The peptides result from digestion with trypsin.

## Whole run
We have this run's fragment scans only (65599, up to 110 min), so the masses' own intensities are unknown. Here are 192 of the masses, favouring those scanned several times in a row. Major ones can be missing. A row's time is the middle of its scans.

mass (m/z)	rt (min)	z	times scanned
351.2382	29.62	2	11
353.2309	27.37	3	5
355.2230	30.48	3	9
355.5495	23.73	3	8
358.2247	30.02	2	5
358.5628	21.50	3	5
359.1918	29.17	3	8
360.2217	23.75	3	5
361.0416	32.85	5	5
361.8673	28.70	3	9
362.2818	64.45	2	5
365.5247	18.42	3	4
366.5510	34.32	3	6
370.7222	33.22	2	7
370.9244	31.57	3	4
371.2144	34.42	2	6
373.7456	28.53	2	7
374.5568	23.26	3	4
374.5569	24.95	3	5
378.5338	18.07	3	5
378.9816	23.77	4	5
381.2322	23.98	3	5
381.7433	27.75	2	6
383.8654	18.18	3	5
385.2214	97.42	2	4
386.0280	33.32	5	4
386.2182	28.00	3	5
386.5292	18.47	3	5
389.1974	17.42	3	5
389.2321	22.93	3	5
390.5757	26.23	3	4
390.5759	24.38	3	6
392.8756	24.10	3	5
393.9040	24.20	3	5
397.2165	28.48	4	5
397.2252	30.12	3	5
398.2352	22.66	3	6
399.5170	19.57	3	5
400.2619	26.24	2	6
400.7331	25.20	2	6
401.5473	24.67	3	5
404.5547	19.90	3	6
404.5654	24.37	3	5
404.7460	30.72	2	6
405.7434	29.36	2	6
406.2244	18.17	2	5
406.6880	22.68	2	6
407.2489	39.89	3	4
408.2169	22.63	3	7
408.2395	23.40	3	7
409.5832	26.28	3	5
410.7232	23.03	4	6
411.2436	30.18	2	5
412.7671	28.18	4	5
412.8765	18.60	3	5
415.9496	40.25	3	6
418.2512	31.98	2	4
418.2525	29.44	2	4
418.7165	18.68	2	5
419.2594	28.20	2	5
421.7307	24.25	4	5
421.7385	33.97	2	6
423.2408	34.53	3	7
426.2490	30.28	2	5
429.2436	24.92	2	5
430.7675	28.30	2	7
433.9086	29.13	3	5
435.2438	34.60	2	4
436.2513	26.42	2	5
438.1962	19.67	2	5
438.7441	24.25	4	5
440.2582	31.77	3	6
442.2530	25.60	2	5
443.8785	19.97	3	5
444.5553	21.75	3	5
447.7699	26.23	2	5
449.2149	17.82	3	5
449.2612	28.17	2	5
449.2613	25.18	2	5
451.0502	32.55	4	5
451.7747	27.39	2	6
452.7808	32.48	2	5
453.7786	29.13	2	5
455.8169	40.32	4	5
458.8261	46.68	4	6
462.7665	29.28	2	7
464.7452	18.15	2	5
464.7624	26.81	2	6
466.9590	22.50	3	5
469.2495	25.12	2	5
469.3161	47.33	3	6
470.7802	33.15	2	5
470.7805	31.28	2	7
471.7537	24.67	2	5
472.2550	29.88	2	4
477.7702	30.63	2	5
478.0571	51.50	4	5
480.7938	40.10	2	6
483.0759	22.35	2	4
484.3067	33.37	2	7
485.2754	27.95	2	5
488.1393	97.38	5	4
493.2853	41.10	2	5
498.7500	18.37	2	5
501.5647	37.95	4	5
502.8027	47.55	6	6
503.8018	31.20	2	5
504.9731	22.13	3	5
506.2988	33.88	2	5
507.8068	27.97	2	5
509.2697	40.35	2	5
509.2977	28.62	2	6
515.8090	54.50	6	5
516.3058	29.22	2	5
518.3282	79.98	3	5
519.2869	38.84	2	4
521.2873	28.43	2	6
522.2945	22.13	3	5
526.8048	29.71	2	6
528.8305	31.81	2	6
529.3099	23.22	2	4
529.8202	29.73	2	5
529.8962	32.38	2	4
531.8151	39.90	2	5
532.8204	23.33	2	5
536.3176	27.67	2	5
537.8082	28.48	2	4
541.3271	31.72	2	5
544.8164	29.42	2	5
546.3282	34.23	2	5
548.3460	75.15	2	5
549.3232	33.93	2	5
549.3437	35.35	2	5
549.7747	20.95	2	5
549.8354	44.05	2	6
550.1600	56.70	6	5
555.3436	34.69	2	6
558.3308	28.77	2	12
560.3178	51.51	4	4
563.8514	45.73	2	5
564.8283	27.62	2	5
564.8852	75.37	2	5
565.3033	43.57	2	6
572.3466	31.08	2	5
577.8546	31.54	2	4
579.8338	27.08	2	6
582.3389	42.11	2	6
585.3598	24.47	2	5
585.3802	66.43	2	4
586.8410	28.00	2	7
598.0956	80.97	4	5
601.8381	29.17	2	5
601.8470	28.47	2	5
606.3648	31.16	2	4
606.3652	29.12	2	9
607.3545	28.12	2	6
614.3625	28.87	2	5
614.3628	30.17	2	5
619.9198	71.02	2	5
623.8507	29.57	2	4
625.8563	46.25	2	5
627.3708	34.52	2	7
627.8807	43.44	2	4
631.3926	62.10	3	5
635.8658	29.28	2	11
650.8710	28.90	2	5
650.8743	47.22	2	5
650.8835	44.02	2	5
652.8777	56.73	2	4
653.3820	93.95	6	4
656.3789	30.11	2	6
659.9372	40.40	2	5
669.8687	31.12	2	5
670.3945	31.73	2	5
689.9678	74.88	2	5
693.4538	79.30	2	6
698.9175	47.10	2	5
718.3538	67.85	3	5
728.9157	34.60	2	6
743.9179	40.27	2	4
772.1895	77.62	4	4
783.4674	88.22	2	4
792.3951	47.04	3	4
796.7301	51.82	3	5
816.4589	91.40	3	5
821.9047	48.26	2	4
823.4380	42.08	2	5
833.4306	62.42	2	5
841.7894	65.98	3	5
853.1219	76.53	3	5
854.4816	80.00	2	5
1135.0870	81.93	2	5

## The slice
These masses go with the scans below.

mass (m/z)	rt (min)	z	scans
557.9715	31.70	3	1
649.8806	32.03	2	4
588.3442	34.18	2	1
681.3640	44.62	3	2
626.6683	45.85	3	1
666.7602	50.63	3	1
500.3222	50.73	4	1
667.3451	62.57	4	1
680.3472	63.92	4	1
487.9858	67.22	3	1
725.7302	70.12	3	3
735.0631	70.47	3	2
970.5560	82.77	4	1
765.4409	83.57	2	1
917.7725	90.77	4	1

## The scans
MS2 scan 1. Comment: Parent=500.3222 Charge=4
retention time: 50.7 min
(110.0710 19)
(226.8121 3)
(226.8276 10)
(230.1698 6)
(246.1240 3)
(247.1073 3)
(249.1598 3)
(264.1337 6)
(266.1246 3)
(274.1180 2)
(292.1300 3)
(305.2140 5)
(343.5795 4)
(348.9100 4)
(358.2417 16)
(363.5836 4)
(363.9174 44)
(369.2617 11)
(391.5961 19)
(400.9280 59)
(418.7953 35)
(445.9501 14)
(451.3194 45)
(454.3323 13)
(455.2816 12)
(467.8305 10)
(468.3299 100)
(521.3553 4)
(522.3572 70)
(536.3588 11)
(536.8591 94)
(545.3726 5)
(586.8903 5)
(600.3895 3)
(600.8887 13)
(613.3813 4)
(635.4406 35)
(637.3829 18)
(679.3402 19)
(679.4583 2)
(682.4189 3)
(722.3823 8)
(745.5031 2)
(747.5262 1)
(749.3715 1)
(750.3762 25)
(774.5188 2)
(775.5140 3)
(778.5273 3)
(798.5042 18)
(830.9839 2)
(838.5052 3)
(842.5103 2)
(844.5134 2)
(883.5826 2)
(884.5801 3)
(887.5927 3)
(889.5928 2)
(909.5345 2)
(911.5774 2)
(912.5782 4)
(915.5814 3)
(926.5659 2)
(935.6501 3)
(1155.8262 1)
Identified fragments:
  451.3194 y1 +K(tmtpro)
  522.3572 y2 +A
  635.4406 y3 +L
  798.5042 y4 +Y
  926.5659 y5 +Q
  369.2617 b1(2+) +(tmtpro)-K(tmtpro)
  418.7953 b2(2+) +V
  935.6501 b3 +V
  468.3299 b3(2+)
  536.8591 b4(2+) +H
  358.2417 b4(3+)
  600.8887 b5(2+) +Q
  400.9280 b5(3+)
  682.4189 b6(2+) +Y
  455.2816 b6(3+)
  909.5345 y5-NH3
  264.1337 int QY-CO
  266.1246 int HQ
  292.1300 int QY
  110.0710 imm H
  305.2140 cleaved tag
Sequences that fit:
* (tmtpro)-K(tmtpro)VVHQYLAK(tmtpro), probability 0.99

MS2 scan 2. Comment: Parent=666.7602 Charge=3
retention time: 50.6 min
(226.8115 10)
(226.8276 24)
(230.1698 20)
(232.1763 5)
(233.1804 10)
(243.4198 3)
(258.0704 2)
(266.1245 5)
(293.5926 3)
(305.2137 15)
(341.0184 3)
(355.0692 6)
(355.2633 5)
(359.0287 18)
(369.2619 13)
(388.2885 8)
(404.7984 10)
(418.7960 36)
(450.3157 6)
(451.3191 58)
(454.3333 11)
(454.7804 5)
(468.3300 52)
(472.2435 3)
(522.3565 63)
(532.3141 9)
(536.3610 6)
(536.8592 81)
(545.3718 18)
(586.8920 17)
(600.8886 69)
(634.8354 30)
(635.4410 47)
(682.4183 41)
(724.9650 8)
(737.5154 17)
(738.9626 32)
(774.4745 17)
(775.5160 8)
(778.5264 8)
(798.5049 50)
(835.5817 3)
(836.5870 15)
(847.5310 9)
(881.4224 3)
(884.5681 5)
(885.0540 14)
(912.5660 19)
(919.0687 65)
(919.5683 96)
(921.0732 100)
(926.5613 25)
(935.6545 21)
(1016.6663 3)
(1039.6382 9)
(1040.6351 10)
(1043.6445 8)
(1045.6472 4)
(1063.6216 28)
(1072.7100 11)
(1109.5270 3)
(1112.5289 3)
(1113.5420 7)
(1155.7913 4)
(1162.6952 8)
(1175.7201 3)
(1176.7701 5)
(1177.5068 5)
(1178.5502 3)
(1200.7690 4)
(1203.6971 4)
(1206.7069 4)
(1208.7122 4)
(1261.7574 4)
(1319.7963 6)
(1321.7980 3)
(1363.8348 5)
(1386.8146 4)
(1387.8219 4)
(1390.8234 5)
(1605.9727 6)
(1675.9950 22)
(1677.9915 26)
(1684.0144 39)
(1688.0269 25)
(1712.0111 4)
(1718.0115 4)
The same neutral mass as scan 1, at another charge and at about the same time. Shared peaks include scan 1's b4(2+), b5(2+), b6(2+), y1, y2, y3, y4 and y5.
Identified fragments:
  451.3191 y1 +K(tmtpro)
  522.3565 y2 +A
  635.4410 y3 +L
  798.5049 y4 +Y
  926.5613 y5 +Q
  1063.6216 y6 +H
  532.3141 y6(2+)
  1162.6952 y7 +V
  1261.7574 y8 +V
  737.5154 b1 +(tmtpro)-K(tmtpro)
  369.2619 b1(2+)
  836.5870 b2 +V
  418.7960 b2(2+)
  935.6545 b3 +V
  468.3300 b3(2+)
  1072.7100 b4 +H
  536.8592 b4(2+)
  1200.7690 b5 +Q
  600.8886 b5(2+)
  1363.8348 b6 +Y
  682.4183 b6(2+)
  738.9626 b7(2+) +L
  774.4745 b8(2+) +A
  266.1245 int HQ
  305.2137 cleaved tag
Sequences that fit:
* (tmtpro)-K(tmtpro)VVHQYLAK(tmtpro), probability 0.99

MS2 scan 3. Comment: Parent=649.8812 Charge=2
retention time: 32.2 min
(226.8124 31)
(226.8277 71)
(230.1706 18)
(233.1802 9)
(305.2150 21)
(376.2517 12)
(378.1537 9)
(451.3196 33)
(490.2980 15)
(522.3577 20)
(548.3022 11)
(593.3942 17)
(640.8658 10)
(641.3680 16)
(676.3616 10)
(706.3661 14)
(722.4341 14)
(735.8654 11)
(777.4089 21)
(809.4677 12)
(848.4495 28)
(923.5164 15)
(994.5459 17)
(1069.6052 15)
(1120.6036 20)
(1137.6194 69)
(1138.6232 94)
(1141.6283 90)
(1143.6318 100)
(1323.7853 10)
Identified fragments:
  451.3196 y1 +K(tmtpro)
  522.3577 y2 +A
  593.3942 y3 +A
  722.4341 y4 +E
  809.4677 y5 +S
  923.5164 y6 +N
  376.2517 b1 +(tmtpro)-A
  490.2980 b2 +N
  706.3661 b4 +SE
  777.4089 b5 +A
  848.4495 b6 +A
  640.8658 p-H2O(2+)
  641.3680 p-NH3(2+)
  305.2150 cleaved tag
Sequences that fit:
* (tmtpro)-ANSEAAK(tmtpro), probability 0.99

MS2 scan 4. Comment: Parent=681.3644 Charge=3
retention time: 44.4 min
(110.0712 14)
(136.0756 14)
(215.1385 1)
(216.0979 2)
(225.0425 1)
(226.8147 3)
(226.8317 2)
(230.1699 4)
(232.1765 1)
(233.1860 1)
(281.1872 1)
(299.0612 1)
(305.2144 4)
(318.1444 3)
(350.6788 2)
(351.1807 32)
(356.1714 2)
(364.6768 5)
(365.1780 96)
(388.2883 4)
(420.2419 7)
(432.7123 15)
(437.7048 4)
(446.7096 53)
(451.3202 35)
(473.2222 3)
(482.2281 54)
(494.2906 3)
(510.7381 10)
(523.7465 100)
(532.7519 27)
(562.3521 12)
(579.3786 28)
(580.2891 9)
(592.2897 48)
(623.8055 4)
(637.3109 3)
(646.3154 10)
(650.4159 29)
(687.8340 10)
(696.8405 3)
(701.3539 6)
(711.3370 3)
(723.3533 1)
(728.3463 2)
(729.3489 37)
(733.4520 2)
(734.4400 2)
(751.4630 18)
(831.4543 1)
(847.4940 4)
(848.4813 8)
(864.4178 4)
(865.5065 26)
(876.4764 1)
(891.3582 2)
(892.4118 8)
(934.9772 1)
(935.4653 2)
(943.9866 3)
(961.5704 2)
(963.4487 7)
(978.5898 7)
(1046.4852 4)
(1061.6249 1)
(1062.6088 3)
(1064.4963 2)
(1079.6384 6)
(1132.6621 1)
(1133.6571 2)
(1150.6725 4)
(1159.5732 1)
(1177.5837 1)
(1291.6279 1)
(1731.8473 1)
Identified fragments:
  451.3202 y1 +K(tmtpro)
  579.3786 y2 +Q
  650.4159 y3 +A
  751.4630 y4 +T
  865.5065 y5 +N
  978.5898 y6 +L
  1079.6384 y7 +T
  1150.6725 y8 +A
  420.2419 b1 +(tmtpro)-D
  592.2897 b3 +GD
  729.3489 b4 +H
  365.1780 b4(2+)
  892.4118 b5 +Y
  446.7096 b5(2+)
  963.4487 b6 +A
  482.2281 b6(2+)
  1064.4963 b7 +T
  532.7519 b7(2+)
  1177.5837 b8 +L
  1291.6279 b9 +N
  646.3154 b9(2+)
  696.8405 b10(2+) +T
  562.3521 y2-NH3
  733.4520 y4-H2O
  734.4400 y4-NH3
  847.4940 y5-H2O
  848.4813 y5-NH3
  961.5704 y6-NH3
  1061.6249 y7-H2O
  1062.6088 y7-NH3
  1132.6621 y8-H2O
  1133.6571 y8-NH3
  711.3370 b4-H2O
  356.1714 b4-H2O(2+)
  437.7048 b5-H2O(2+)
  473.2222 b6-H2O(2+)
  1046.4852 b7-H2O
  523.7465 b7-H2O(2+)
  1159.5732 b8-H2O
  580.2891 b8-H2O(2+)
  637.3109 b9-H2O(2+)
  687.8340 b10-H2O(2+)
  723.3533 b11-H2O(2+)
  701.3539 a4
  864.4178 a5
  215.1385 int TL
  216.0979 int NT
  110.0712 imm H
  136.0756 imm Y
  305.2144 cleaved tag
Sequences that fit:
* (tmtpro)-DGDHYATLNTAQK(tmtpro), probability 0.99

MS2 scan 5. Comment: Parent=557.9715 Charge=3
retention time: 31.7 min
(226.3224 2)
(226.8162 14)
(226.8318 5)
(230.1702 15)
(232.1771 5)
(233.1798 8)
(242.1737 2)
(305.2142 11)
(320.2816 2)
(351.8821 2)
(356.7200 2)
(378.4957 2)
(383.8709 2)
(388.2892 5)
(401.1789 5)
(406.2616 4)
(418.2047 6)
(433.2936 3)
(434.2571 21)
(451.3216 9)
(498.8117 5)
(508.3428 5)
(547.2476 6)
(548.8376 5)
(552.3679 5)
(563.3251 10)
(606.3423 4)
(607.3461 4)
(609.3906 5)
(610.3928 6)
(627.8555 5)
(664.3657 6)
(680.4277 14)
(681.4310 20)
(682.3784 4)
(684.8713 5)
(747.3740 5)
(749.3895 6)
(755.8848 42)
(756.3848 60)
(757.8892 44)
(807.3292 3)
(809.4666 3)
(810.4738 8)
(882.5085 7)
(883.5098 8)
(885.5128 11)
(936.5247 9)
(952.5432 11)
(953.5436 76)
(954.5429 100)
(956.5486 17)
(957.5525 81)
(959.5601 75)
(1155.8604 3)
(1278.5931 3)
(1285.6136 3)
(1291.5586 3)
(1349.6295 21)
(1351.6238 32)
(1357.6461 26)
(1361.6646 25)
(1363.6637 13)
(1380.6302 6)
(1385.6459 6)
Identified fragments:
  418.2047 y3 +NER
  547.2476 y4 +E
  807.3292 y6 +ME
  433.2936 b2(2+) +(tmtpro)-QK(tmtpro)
  498.8117 b3(2+) +M
  627.8555 b5(2+) +EE
  684.8713 b6(2+) +N
  749.3895 b7(2+) +E
  401.1789 y3-NH3
  305.2142 cleaved tag
Sequences that fit:
* (tmtpro)-QK(tmtpro)MEENER, probability 0.85

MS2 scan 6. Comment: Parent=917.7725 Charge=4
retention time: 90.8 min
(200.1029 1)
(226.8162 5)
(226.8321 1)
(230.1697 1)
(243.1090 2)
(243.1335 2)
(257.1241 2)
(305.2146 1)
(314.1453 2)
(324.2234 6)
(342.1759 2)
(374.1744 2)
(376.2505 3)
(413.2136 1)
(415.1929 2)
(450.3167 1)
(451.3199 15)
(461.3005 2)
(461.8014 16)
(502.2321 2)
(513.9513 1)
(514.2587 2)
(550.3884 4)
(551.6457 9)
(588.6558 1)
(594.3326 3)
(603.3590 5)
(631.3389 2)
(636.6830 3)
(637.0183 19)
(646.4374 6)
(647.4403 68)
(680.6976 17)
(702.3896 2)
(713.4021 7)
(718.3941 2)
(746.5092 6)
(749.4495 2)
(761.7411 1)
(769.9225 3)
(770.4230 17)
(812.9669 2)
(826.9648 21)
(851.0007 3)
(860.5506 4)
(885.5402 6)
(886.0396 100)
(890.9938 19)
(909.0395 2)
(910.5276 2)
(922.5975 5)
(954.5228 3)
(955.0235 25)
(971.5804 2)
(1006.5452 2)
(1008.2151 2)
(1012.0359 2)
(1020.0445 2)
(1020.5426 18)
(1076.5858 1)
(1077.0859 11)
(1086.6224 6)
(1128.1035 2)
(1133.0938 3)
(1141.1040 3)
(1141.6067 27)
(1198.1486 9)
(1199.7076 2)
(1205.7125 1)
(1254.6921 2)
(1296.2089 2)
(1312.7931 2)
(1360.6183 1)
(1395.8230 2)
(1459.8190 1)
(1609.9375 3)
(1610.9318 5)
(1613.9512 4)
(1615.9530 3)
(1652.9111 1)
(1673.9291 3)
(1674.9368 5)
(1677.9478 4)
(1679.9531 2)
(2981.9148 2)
Identified fragments:
  451.3199 y1 +K(tmtpro)
  550.3884 y2 +V
  647.4403 y3 +P
  324.2234 y3(2+)
  746.5092 y4 +V
  860.5506 y5 +N
  922.5975 b3 +(tmtpro)-GQK(tmtpro)
  461.8014 b3(2+)
  1205.7125 b6 +PGE
  603.3590 b6(2+)
  713.4021 b8(2+) +GY
  770.4230 b9(2+) +N
  1652.9111 b10 +I
  826.9648 b10(2+)
  890.9938 b11(2+) +Q
  955.0235 b12(2+) +Q
  1020.5426 b13(2+) +M
  1077.0859 b14(2+) +L
  1141.6067 b15(2+) +E
  1198.1486 b16(2+) +I
  1254.6921 b17(2+) +L
  971.5804 y6-NH3
  749.4495 y11-H2O(2+)
  1012.0359 b13-NH3(2+)
  1133.0938 b15-NH3(2+)
  1296.2089 b18-H2O(2+)
  200.1029 int AQ
  243.1090 int QN
  243.1335 int LE
  257.1241 int QQ
  314.1453 int AQN
  342.1759 int QNV
  374.1744 int MLE
  413.2136 int AQNV
  415.1929 int TAQN
  502.2321 int QMLE
  305.2146 cleaved tag
Sequences that fit:
* (tmtpro)-GQK(tmtpro)PGEGYNIQQMLEILTAQNVPVK(tmtpro), probability 0.99

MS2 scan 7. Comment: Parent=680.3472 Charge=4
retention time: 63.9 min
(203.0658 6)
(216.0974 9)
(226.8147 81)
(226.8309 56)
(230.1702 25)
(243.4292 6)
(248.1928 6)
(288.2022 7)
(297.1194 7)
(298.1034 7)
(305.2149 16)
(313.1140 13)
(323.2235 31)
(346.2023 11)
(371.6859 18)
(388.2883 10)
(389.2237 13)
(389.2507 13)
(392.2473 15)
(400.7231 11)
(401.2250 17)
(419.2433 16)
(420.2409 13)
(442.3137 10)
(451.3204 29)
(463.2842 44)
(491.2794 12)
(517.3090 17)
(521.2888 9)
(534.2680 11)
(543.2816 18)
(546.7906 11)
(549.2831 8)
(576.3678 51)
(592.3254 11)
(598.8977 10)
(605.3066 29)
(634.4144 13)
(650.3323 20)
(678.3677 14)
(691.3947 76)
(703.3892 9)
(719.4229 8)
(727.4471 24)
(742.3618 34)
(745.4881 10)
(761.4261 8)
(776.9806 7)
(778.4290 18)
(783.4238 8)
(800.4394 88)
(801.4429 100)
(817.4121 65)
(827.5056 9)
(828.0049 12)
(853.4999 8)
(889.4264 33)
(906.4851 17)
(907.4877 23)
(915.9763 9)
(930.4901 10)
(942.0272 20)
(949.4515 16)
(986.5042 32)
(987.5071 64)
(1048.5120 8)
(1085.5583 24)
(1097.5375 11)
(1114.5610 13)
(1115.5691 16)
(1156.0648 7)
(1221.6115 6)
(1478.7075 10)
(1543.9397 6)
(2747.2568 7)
Identified fragments:
  419.2433 y3 +IMR
  534.2680 y4 +D
  605.3066 y5 +A
  742.3618 y6 +H
  371.6859 y6(2+)
  889.4264 y7 +F
  1085.5583 y9 +PV
  543.2816 y9(2+)
  420.2409 b1 +(tmtpro)-D
  521.2888 b2 +T
  650.3323 b3 +E
  678.3677 b7(2+)
  817.4121 b9(2+) +YD
  392.2473 a1
  305.2149 cleaved tag
Sequences that fit:
* (tmtpro)-DTEEGSK(tmtpro)YDPVFHADIMR, probability 0.99

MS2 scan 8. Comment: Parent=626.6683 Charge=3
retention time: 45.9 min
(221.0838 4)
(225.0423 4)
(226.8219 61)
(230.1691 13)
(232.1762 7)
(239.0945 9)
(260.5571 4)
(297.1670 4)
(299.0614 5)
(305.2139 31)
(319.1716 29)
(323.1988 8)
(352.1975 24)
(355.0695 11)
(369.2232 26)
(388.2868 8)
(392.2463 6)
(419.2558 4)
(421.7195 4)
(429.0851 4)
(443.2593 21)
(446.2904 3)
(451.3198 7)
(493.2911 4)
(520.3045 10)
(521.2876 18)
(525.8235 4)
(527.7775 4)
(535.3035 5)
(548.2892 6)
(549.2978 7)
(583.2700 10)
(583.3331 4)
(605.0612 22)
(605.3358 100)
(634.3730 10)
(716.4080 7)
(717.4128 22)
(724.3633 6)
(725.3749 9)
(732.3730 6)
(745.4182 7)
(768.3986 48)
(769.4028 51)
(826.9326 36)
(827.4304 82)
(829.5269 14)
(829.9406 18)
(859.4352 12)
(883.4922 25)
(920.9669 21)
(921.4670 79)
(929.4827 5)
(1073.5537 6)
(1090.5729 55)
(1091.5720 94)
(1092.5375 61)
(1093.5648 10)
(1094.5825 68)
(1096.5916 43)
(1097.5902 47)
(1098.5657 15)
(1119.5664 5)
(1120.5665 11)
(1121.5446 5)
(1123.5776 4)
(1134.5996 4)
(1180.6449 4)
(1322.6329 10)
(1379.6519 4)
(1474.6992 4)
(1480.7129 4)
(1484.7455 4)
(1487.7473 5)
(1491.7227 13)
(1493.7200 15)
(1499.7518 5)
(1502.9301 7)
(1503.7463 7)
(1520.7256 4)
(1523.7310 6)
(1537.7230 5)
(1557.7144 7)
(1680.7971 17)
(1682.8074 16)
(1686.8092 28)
Identified fragments:
  443.2593 y4(2+)
  1097.5902 y6 +PD
  549.2978 y6(2+)
  392.2463 b1 +(tmtpro)-S
  521.2876 b2 +E
  634.3730 b3 +L
  717.4128 b4-CH4SO
  493.2911 a2
  605.3358 p-CH4SO(3+)
  305.2139 cleaved tag
Sequences that fit:
* (tmtpro)-SELM(ox)PDK(tmtpro)YDR, probability 0.90

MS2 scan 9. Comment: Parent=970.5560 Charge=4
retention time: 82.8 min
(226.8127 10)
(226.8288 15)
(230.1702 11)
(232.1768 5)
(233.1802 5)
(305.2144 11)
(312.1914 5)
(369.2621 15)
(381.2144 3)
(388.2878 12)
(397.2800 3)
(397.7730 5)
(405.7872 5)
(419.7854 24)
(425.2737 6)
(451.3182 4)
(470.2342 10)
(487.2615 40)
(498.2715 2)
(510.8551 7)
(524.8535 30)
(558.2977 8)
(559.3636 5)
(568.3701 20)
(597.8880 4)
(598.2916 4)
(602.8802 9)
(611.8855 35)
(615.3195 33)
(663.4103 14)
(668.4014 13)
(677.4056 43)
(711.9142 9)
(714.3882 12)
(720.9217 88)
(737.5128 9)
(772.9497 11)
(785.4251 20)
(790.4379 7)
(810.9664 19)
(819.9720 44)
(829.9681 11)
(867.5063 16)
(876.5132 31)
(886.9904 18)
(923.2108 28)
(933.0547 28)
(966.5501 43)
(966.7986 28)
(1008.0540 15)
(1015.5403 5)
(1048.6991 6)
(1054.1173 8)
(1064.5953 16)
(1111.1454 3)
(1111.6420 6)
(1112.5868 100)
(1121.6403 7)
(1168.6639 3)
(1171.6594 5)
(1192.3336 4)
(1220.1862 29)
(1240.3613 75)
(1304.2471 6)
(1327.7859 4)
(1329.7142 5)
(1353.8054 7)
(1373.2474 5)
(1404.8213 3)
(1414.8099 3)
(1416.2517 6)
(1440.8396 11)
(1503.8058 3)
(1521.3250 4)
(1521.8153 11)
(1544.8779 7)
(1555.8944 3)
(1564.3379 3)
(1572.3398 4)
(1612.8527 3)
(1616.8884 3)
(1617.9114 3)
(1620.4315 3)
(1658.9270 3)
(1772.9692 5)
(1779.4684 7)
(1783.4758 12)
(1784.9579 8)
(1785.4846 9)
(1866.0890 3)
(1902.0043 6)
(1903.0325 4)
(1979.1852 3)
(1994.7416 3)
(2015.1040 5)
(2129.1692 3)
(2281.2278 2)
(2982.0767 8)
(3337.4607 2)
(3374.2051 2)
Identified fragments:
  487.2615 y5
  558.2977 y6 +A
  615.3195 y7 +G
  714.3882 y8 +V
  785.4251 y9 +A
  1015.5403 y11 +VM
  1112.5868 y12 +P
  1544.8779 y13 +K(tmtpro)
  772.9497 y13(2+)
  1658.9270 y14 +N
  829.9681 y14(2+)
  1772.9692 y15 +N
  886.9904 y15(2+)
  1902.0043 y16 +E
  2015.1040 y17 +L
  1008.0540 y17(2+)
  1064.5953 y18(2+) +L
  1171.6594 y20(2+) +TI
  1220.1862 y21(2+) +P
  1416.2517 y25(2+)
  1521.3250 y27(2+) +PL
  737.5128 b1 +(tmtpro)-K(tmtpro)
  369.2621 b1(2+)
  419.7854 b2(2+) +T
  1048.6991 b4 +PL
  524.8535 b4(2+)
  568.3701 b5(2+) +S
  611.8855 b6(2+) +S
  1353.8054 b7 +M
  677.4056 b7(2+)
  1440.8396 b8 +S
  720.9217 b8(2+)
  819.9720 b10(2+) +PT
  876.5132 b11(2+) +I
  933.0547 b12(2+) +L
  1054.1173 b14(2+) +LE
  1111.1454 b15(2+) +N
  923.2108 b17(3+) +NK(tmtpro)
  470.2342 y5-NH3
  598.2916 y7-NH3
  559.3636 b5-H2O(2+)
  602.8802 b6-H2O(2+)
  668.4014 b7-H2O(2+)
  711.9142 b8-H2O(2+)
  810.9664 b10-H2O(2+)
  867.5063 b11-H2O(2+)
  312.1914 int TPL
  425.2737 int PTIL
  498.2715 int PVMAV
  790.4379 int ENNK(tmtpro)
  305.2144 cleaved tag
  1111.6420 b15(2+) M+1
  1521.8153 y27(2+) M+1
Sequences that fit:
* (tmtpro)-K(tmtpro)TPLSSMSPTILLENNK(tmtpro)PVMAVGAPGGTR, probability 0.99

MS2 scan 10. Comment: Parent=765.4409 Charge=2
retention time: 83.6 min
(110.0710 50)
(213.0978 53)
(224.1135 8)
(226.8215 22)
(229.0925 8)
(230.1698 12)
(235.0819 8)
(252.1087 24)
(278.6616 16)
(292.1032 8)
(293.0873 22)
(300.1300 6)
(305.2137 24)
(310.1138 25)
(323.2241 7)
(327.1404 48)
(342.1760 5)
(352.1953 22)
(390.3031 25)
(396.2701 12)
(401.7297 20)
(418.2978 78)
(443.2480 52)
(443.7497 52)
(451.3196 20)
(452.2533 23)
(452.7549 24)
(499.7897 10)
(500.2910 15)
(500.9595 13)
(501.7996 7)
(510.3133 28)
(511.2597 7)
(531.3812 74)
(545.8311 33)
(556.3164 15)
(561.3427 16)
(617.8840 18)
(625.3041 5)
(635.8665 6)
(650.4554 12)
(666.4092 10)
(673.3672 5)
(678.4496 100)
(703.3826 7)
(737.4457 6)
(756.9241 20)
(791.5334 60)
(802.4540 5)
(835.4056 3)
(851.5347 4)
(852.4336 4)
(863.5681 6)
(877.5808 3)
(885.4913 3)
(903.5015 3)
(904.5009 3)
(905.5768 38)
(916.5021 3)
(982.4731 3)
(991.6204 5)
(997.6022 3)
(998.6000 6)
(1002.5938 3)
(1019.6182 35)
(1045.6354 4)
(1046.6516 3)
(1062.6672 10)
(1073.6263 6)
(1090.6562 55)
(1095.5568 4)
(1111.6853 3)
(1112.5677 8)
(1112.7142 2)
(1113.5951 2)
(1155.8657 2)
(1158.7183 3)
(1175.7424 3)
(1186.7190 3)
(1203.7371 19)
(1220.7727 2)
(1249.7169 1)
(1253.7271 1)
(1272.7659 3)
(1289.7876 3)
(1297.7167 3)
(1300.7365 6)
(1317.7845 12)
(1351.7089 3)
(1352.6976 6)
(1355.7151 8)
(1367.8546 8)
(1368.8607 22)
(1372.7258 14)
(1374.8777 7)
Identified fragments:
  213.0978 y2 +HG
  327.1404 y3 +N
  511.2597 y5 +AI
  625.3041 y6 +N
  852.4336 y8 +LN
  418.2978 b1 +(tmtpro)-I
  531.3812 b2 +L
  678.4496 b3 +F
  791.5334 b4 +L
  905.5768 b5 +N
  1019.6182 b6 +N
  1090.6562 b7 +A
  1203.7371 b8 +I
  1317.7845 b9 +N
  310.1138 y3-NH3
  835.4056 y8-NH3
  982.4731 y9-NH3
  1095.5568 y10-NH3
  1002.5938 b6-NH3
  1073.6263 b7-NH3
  1186.7190 b8-NH3
  390.3031 a1
  650.4554 a3
  877.5808 a5
  991.6204 a6
  1062.6672 a7
  1175.7424 a8
  1289.7876 a9
  756.9241 p-NH3(2+)
  224.1135 int NH-CO
  229.0925 int NN
  252.1087 int NH
  300.1300 int NNA
  342.1760 int LNN
  110.0710 imm H
  305.2137 cleaved tag
Sequences that fit:
* (tmtpro)-ILFLNNAINHG, probability 0.99

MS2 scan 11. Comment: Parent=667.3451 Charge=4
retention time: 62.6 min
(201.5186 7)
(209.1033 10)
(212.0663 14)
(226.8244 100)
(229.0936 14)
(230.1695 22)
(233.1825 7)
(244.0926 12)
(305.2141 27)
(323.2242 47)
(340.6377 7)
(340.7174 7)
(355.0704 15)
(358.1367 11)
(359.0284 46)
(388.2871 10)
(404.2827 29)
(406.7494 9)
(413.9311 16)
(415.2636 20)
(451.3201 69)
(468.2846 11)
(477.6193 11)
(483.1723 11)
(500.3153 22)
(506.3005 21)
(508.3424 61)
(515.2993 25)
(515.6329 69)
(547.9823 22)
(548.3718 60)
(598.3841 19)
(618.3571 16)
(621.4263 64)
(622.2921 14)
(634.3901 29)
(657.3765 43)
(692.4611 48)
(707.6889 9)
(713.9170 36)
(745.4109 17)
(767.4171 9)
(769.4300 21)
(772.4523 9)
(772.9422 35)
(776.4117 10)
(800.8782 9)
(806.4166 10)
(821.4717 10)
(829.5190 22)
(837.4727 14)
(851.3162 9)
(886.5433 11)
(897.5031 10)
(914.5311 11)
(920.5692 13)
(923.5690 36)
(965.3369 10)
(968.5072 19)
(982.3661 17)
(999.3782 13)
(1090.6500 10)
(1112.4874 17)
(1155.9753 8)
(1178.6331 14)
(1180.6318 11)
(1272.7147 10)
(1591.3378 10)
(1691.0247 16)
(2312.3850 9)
Identified fragments:
  451.3201 y1 +K(tmtpro)
  508.3424 y2 +G
  621.4263 y3 +L
  692.4611 y4 +A
  829.5190 y5 +H
  415.2636 y5(2+)
  515.2993 y7(2+) +EA
  657.3765 y10(2+) +GIN
  713.9170 y11(2+) +L
  229.0936 b2 +NN
  358.1367 b3 +E
  999.3782 b8
  1112.4874 b9 +L
  406.7494 y5-NH3(2+)
  506.3005 y7-H2O(2+)
  769.4300 y12-NH3(2+)
  212.0663 b2-NH3
  982.3661 b8-NH3
  305.2141 cleaved tag
Sequences that fit:
* NNEFNHENLQLGINEAHALGK(tmtpro), probability 0.99

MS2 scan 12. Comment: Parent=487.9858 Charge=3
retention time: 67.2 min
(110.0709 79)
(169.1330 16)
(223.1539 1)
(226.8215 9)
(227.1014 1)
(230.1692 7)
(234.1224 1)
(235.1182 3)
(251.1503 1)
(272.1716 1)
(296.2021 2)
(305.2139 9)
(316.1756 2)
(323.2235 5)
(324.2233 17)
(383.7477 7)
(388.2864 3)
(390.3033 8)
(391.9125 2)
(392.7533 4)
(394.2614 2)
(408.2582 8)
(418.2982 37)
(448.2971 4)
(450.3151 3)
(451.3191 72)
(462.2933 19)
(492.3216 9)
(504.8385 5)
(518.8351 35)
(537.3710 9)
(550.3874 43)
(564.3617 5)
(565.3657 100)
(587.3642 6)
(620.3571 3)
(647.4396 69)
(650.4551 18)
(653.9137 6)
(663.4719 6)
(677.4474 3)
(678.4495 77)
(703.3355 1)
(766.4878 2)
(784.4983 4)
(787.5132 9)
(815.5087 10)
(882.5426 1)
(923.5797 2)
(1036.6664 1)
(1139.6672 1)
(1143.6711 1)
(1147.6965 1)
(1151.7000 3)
Identified fragments:
  451.3191 y1 +K(tmtpro)
  550.3874 y2 +V
  647.4396 y3 +P
  324.2233 y3(2+)
  784.4983 y4 +H
  392.7533 y4(2+)
  418.2982 b1 +(tmtpro)-L
  565.3657 b2 +F
  678.4495 b3 +I
  815.5087 b4 +H
  408.2582 b4(2+)
  766.4878 y4-H2O
  390.3033 a1
  537.3710 a2
  650.4551 a3
  787.5132 a4
  223.1539 int IH-CO
  235.1182 int HP
  251.1503 int IH
  110.0709 imm H
  305.2139 cleaved tag
Sequences that fit:
* (tmtpro)-LFIHPVK(tmtpro), probability 0.99

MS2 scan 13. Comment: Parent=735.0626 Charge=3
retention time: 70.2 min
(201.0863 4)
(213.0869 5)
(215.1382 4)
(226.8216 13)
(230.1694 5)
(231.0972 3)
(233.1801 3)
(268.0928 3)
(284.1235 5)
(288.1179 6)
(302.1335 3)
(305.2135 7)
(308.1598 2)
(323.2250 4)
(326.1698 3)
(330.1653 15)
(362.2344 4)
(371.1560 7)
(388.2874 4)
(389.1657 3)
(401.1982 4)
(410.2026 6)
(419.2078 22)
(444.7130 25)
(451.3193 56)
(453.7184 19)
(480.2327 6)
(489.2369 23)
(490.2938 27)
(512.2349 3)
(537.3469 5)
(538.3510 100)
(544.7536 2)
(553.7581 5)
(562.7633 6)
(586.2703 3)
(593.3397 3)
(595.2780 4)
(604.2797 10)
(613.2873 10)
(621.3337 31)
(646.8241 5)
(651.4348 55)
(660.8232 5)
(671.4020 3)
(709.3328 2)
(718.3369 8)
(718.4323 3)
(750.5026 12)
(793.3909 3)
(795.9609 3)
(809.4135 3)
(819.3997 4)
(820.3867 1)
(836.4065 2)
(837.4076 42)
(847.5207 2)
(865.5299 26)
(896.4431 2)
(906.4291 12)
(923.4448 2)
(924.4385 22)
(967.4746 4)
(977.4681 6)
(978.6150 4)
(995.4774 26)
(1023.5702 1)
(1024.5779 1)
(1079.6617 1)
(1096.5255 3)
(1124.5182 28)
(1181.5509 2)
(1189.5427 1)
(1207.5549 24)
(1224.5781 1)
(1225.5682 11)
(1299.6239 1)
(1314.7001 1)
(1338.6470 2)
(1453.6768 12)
Identified fragments:
  451.3193 y1 +K(tmtpro)
  538.3510 y2 +S
  651.4348 y3 +L
  750.5026 y4 +V
  865.5299 y5 +D
  978.6150 y6 +I
  1079.6617 y7 +T
  362.2344 b1 +(tmtpro)-G
  490.2938 b2 +Q
  621.3337 b3 +M
  837.4076 b5 +N(deam)T
  924.4385 b6 +S
  995.4774 b7 +A
  1124.5182 b8 +E
  1225.5682 b9 +T
  1338.6470 b10 +I
  1453.6768 b11 +D
  847.5207 y5-H2O
  819.3997 b5-H2O
  820.3867 b5-NH3
  906.4291 b6-H2O
  977.4681 b7-H2O
  1207.5549 b9-H2O
  593.3397 a3
  809.4135 a5
  896.4431 a6
  1096.5255 a8
  201.0863 int AE
  213.0869 int ET-H2O
  215.1382 int TI
  231.0972 int ET
  284.1235 int AET-H2O
  288.1179 int SAE
  302.1335 int AET
  330.1653 int TID
  389.1657 int TSAE
  305.2135 cleaved tag
Sequences that fit:
* (tmtpro)-GQMN(deam)TSAETIDVLSK(tmtpro), probability 0.95

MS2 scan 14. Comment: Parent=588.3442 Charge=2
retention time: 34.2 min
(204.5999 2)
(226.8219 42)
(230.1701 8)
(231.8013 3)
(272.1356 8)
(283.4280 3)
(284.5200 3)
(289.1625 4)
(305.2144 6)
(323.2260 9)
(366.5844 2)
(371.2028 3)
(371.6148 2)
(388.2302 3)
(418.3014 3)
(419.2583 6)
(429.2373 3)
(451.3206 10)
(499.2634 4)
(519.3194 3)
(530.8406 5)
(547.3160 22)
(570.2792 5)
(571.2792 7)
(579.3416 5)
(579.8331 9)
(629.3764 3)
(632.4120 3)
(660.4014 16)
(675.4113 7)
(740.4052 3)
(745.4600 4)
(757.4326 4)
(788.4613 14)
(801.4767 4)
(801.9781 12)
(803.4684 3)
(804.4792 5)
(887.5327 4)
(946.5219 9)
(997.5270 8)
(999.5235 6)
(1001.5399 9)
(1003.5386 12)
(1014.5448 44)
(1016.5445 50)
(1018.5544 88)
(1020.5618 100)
Identified fragments:
  289.1625 y2 +NR
  388.2302 y3 +V
  629.3764 y5 +IQ
  757.4326 y6 +Q
  419.2583 b1 +(tmtpro)-N
  547.3160 b2 +Q
  660.4014 b3 +I
  788.4613 b4 +Q
  887.5327 b5 +V
  272.1356 y2-NH3
  371.2028 y3-NH3
  499.2634 y4-NH3
  740.4052 y6-NH3
  519.3194 a2
  632.4120 a3
  579.3416 p-H2O(2+)
  579.8331 p-NH3(2+)
  305.2144 cleaved tag
Sequences that fit:
* (tmtpro)-NQIQVNR, probability 0.98

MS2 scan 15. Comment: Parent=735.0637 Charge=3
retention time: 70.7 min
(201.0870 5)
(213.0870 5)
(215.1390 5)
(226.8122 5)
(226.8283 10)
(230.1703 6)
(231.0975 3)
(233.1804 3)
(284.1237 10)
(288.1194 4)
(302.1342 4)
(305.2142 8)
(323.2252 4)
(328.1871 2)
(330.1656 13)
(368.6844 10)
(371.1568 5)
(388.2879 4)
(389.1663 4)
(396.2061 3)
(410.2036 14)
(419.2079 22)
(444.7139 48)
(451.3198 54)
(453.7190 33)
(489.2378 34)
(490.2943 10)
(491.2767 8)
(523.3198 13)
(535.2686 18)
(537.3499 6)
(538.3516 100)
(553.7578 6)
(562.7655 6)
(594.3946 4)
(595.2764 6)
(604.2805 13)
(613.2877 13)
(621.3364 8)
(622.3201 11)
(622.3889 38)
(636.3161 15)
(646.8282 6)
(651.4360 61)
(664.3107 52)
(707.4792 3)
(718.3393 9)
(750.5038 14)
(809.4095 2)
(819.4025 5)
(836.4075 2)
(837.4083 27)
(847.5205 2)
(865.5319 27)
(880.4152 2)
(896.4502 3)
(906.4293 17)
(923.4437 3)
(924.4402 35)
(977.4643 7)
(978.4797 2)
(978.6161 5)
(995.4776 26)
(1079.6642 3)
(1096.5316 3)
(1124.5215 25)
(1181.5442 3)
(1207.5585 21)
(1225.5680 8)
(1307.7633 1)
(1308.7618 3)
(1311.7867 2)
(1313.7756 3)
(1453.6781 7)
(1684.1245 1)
Same precursor as scan 13. The peaks in common include that scan's b11, y1, y2, y3, y4, y5, y6 and y7.
Identified fragments:
  451.3198 y1 +K(tmtpro)
  538.3516 y2 +S
  651.4360 y3 +L
  750.5038 y4 +V
  865.5319 y5 +D
  978.6161 y6 +I
  1079.6642 y7 +T
  490.2943 b2 +(tmtpro)-GQ
  621.3364 b3 +M
  837.4083 b5 +N(deam)T
  924.4402 b6 +S
  995.4776 b7 +A
  1124.5215 b8 +E
  1225.5680 b9 +T
  1453.6781 b11 +ID
  847.5205 y5-H2O
  819.4025 b5-H2O
  906.4293 b6-H2O
  977.4643 b7-H2O
  1207.5585 b9-H2O
  809.4095 a5
  896.4502 a6
  1096.5316 a8
  201.0870 int AE
  213.0870 int ET-H2O
  215.1390 int TI
  231.0975 int ET
  284.1237 int AET-H2O
  288.1194 int SAE
  302.1342 int AET
  328.1871 int IDV
  330.1656 int TID
  389.1663 int TSAE
  305.2142 cleaved tag
Sequences that fit:
* (tmtpro)-GQMN(deam)TSAETIDVLSK(tmtpro), probability 0.55
* (tmtpro)-GQ(deam)MNTSAETIDVLSK(tmtpro), probability 0.40

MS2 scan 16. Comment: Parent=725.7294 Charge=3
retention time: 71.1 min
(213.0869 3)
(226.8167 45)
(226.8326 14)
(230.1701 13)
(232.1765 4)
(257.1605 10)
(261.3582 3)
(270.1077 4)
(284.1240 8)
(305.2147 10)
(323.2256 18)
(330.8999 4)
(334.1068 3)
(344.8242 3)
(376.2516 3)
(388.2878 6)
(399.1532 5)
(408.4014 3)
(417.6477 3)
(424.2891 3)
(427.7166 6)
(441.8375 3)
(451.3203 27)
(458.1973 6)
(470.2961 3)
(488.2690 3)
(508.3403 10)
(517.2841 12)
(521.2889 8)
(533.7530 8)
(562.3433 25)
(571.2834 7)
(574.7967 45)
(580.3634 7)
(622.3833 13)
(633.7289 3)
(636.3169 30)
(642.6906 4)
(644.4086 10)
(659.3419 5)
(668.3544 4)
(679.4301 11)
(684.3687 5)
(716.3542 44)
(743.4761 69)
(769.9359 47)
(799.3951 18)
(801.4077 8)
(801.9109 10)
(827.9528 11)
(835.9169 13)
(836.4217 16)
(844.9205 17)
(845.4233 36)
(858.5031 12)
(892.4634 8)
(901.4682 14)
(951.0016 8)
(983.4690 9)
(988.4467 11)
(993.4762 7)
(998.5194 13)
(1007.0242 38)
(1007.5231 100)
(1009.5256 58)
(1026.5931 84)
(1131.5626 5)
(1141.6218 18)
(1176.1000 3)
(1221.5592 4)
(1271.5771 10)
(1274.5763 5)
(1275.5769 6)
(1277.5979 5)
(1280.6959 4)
Identified fragments:
  644.4086 y6
  743.4761 y7 +V
  858.5031 y8 +D
  1026.5931 y10 +PA
  1141.6218 y11 +D
  769.9359 y14(2+) +QLR
  521.2889 b2 +(tmtpro)-SE
  636.3169 b3 +D
  517.2841 b6(2+) +QLR
  574.7967 b7(2+) +D
  716.3542 b10(2+) +PAD
  801.4077 b12(2+) +VA
  844.9205 b13(2+) +S
  901.4682 b14(2+) +L
  951.0016 b15(2+) +V
  257.1605 y2-NH3
  1280.6959 y12-NH3
  1131.5626 b7-NH3
  835.9169 b13-H2O(2+)
  892.4634 b14-H2O(2+)
  213.0869 int DP
  284.1240 int DPA
  399.1532 int DPAD
  305.2147 cleaved tag
  801.9109 b12(2+) M+1
  836.4217 b13-H2O(2+) M+1
  845.4233 b13(2+) M+1
Sequences that fit:
* (tmtpro)-SEDQLRDPADVASLVVR as its M+1 isotope, probability 0.99

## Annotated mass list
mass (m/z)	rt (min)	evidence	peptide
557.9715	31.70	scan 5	(tmtpro)-QK(tmtpro)MEENER
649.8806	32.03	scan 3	(tmtpro)-ANSEAAK(tmtpro)
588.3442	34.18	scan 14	(tmtpro)-NQIQVNR
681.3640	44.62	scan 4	(tmtpro)-DGDHYATLNTAQK(tmtpro)
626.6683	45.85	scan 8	(tmtpro)-SELM(ox)PDK(tmtpro)YDR
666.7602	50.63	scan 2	(tmtpro)-K(tmtpro)VVHQYLAK(tmtpro)
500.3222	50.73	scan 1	(tmtpro)-K(tmtpro)VVHQYLAK(tmtpro)
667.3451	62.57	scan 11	NNEFNHENLQLGINEAHALGK(tmtpro)
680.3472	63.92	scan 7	(tmtpro)-DTEEGSK(tmtpro)YDPVFHADIMR
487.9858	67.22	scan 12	(tmtpro)-LFIHPVK(tmtpro)
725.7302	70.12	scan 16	(tmtpro)-SEDQLRDPADVASLVVR as its M+1 isotope
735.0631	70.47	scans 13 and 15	(tmtpro)-GQMN(deam)TSAETIDVLSK(tmtpro)
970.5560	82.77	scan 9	(tmtpro)-K(tmtpro)TPLSSMSPTILLENNK(tmtpro)PVMAVGAPGGTR
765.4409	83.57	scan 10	(tmtpro)-ILFLNNAINHG
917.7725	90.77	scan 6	(tmtpro)-GQK(tmtpro)PGEGYNIQQMLEILTAQNVPVK(tmtpro)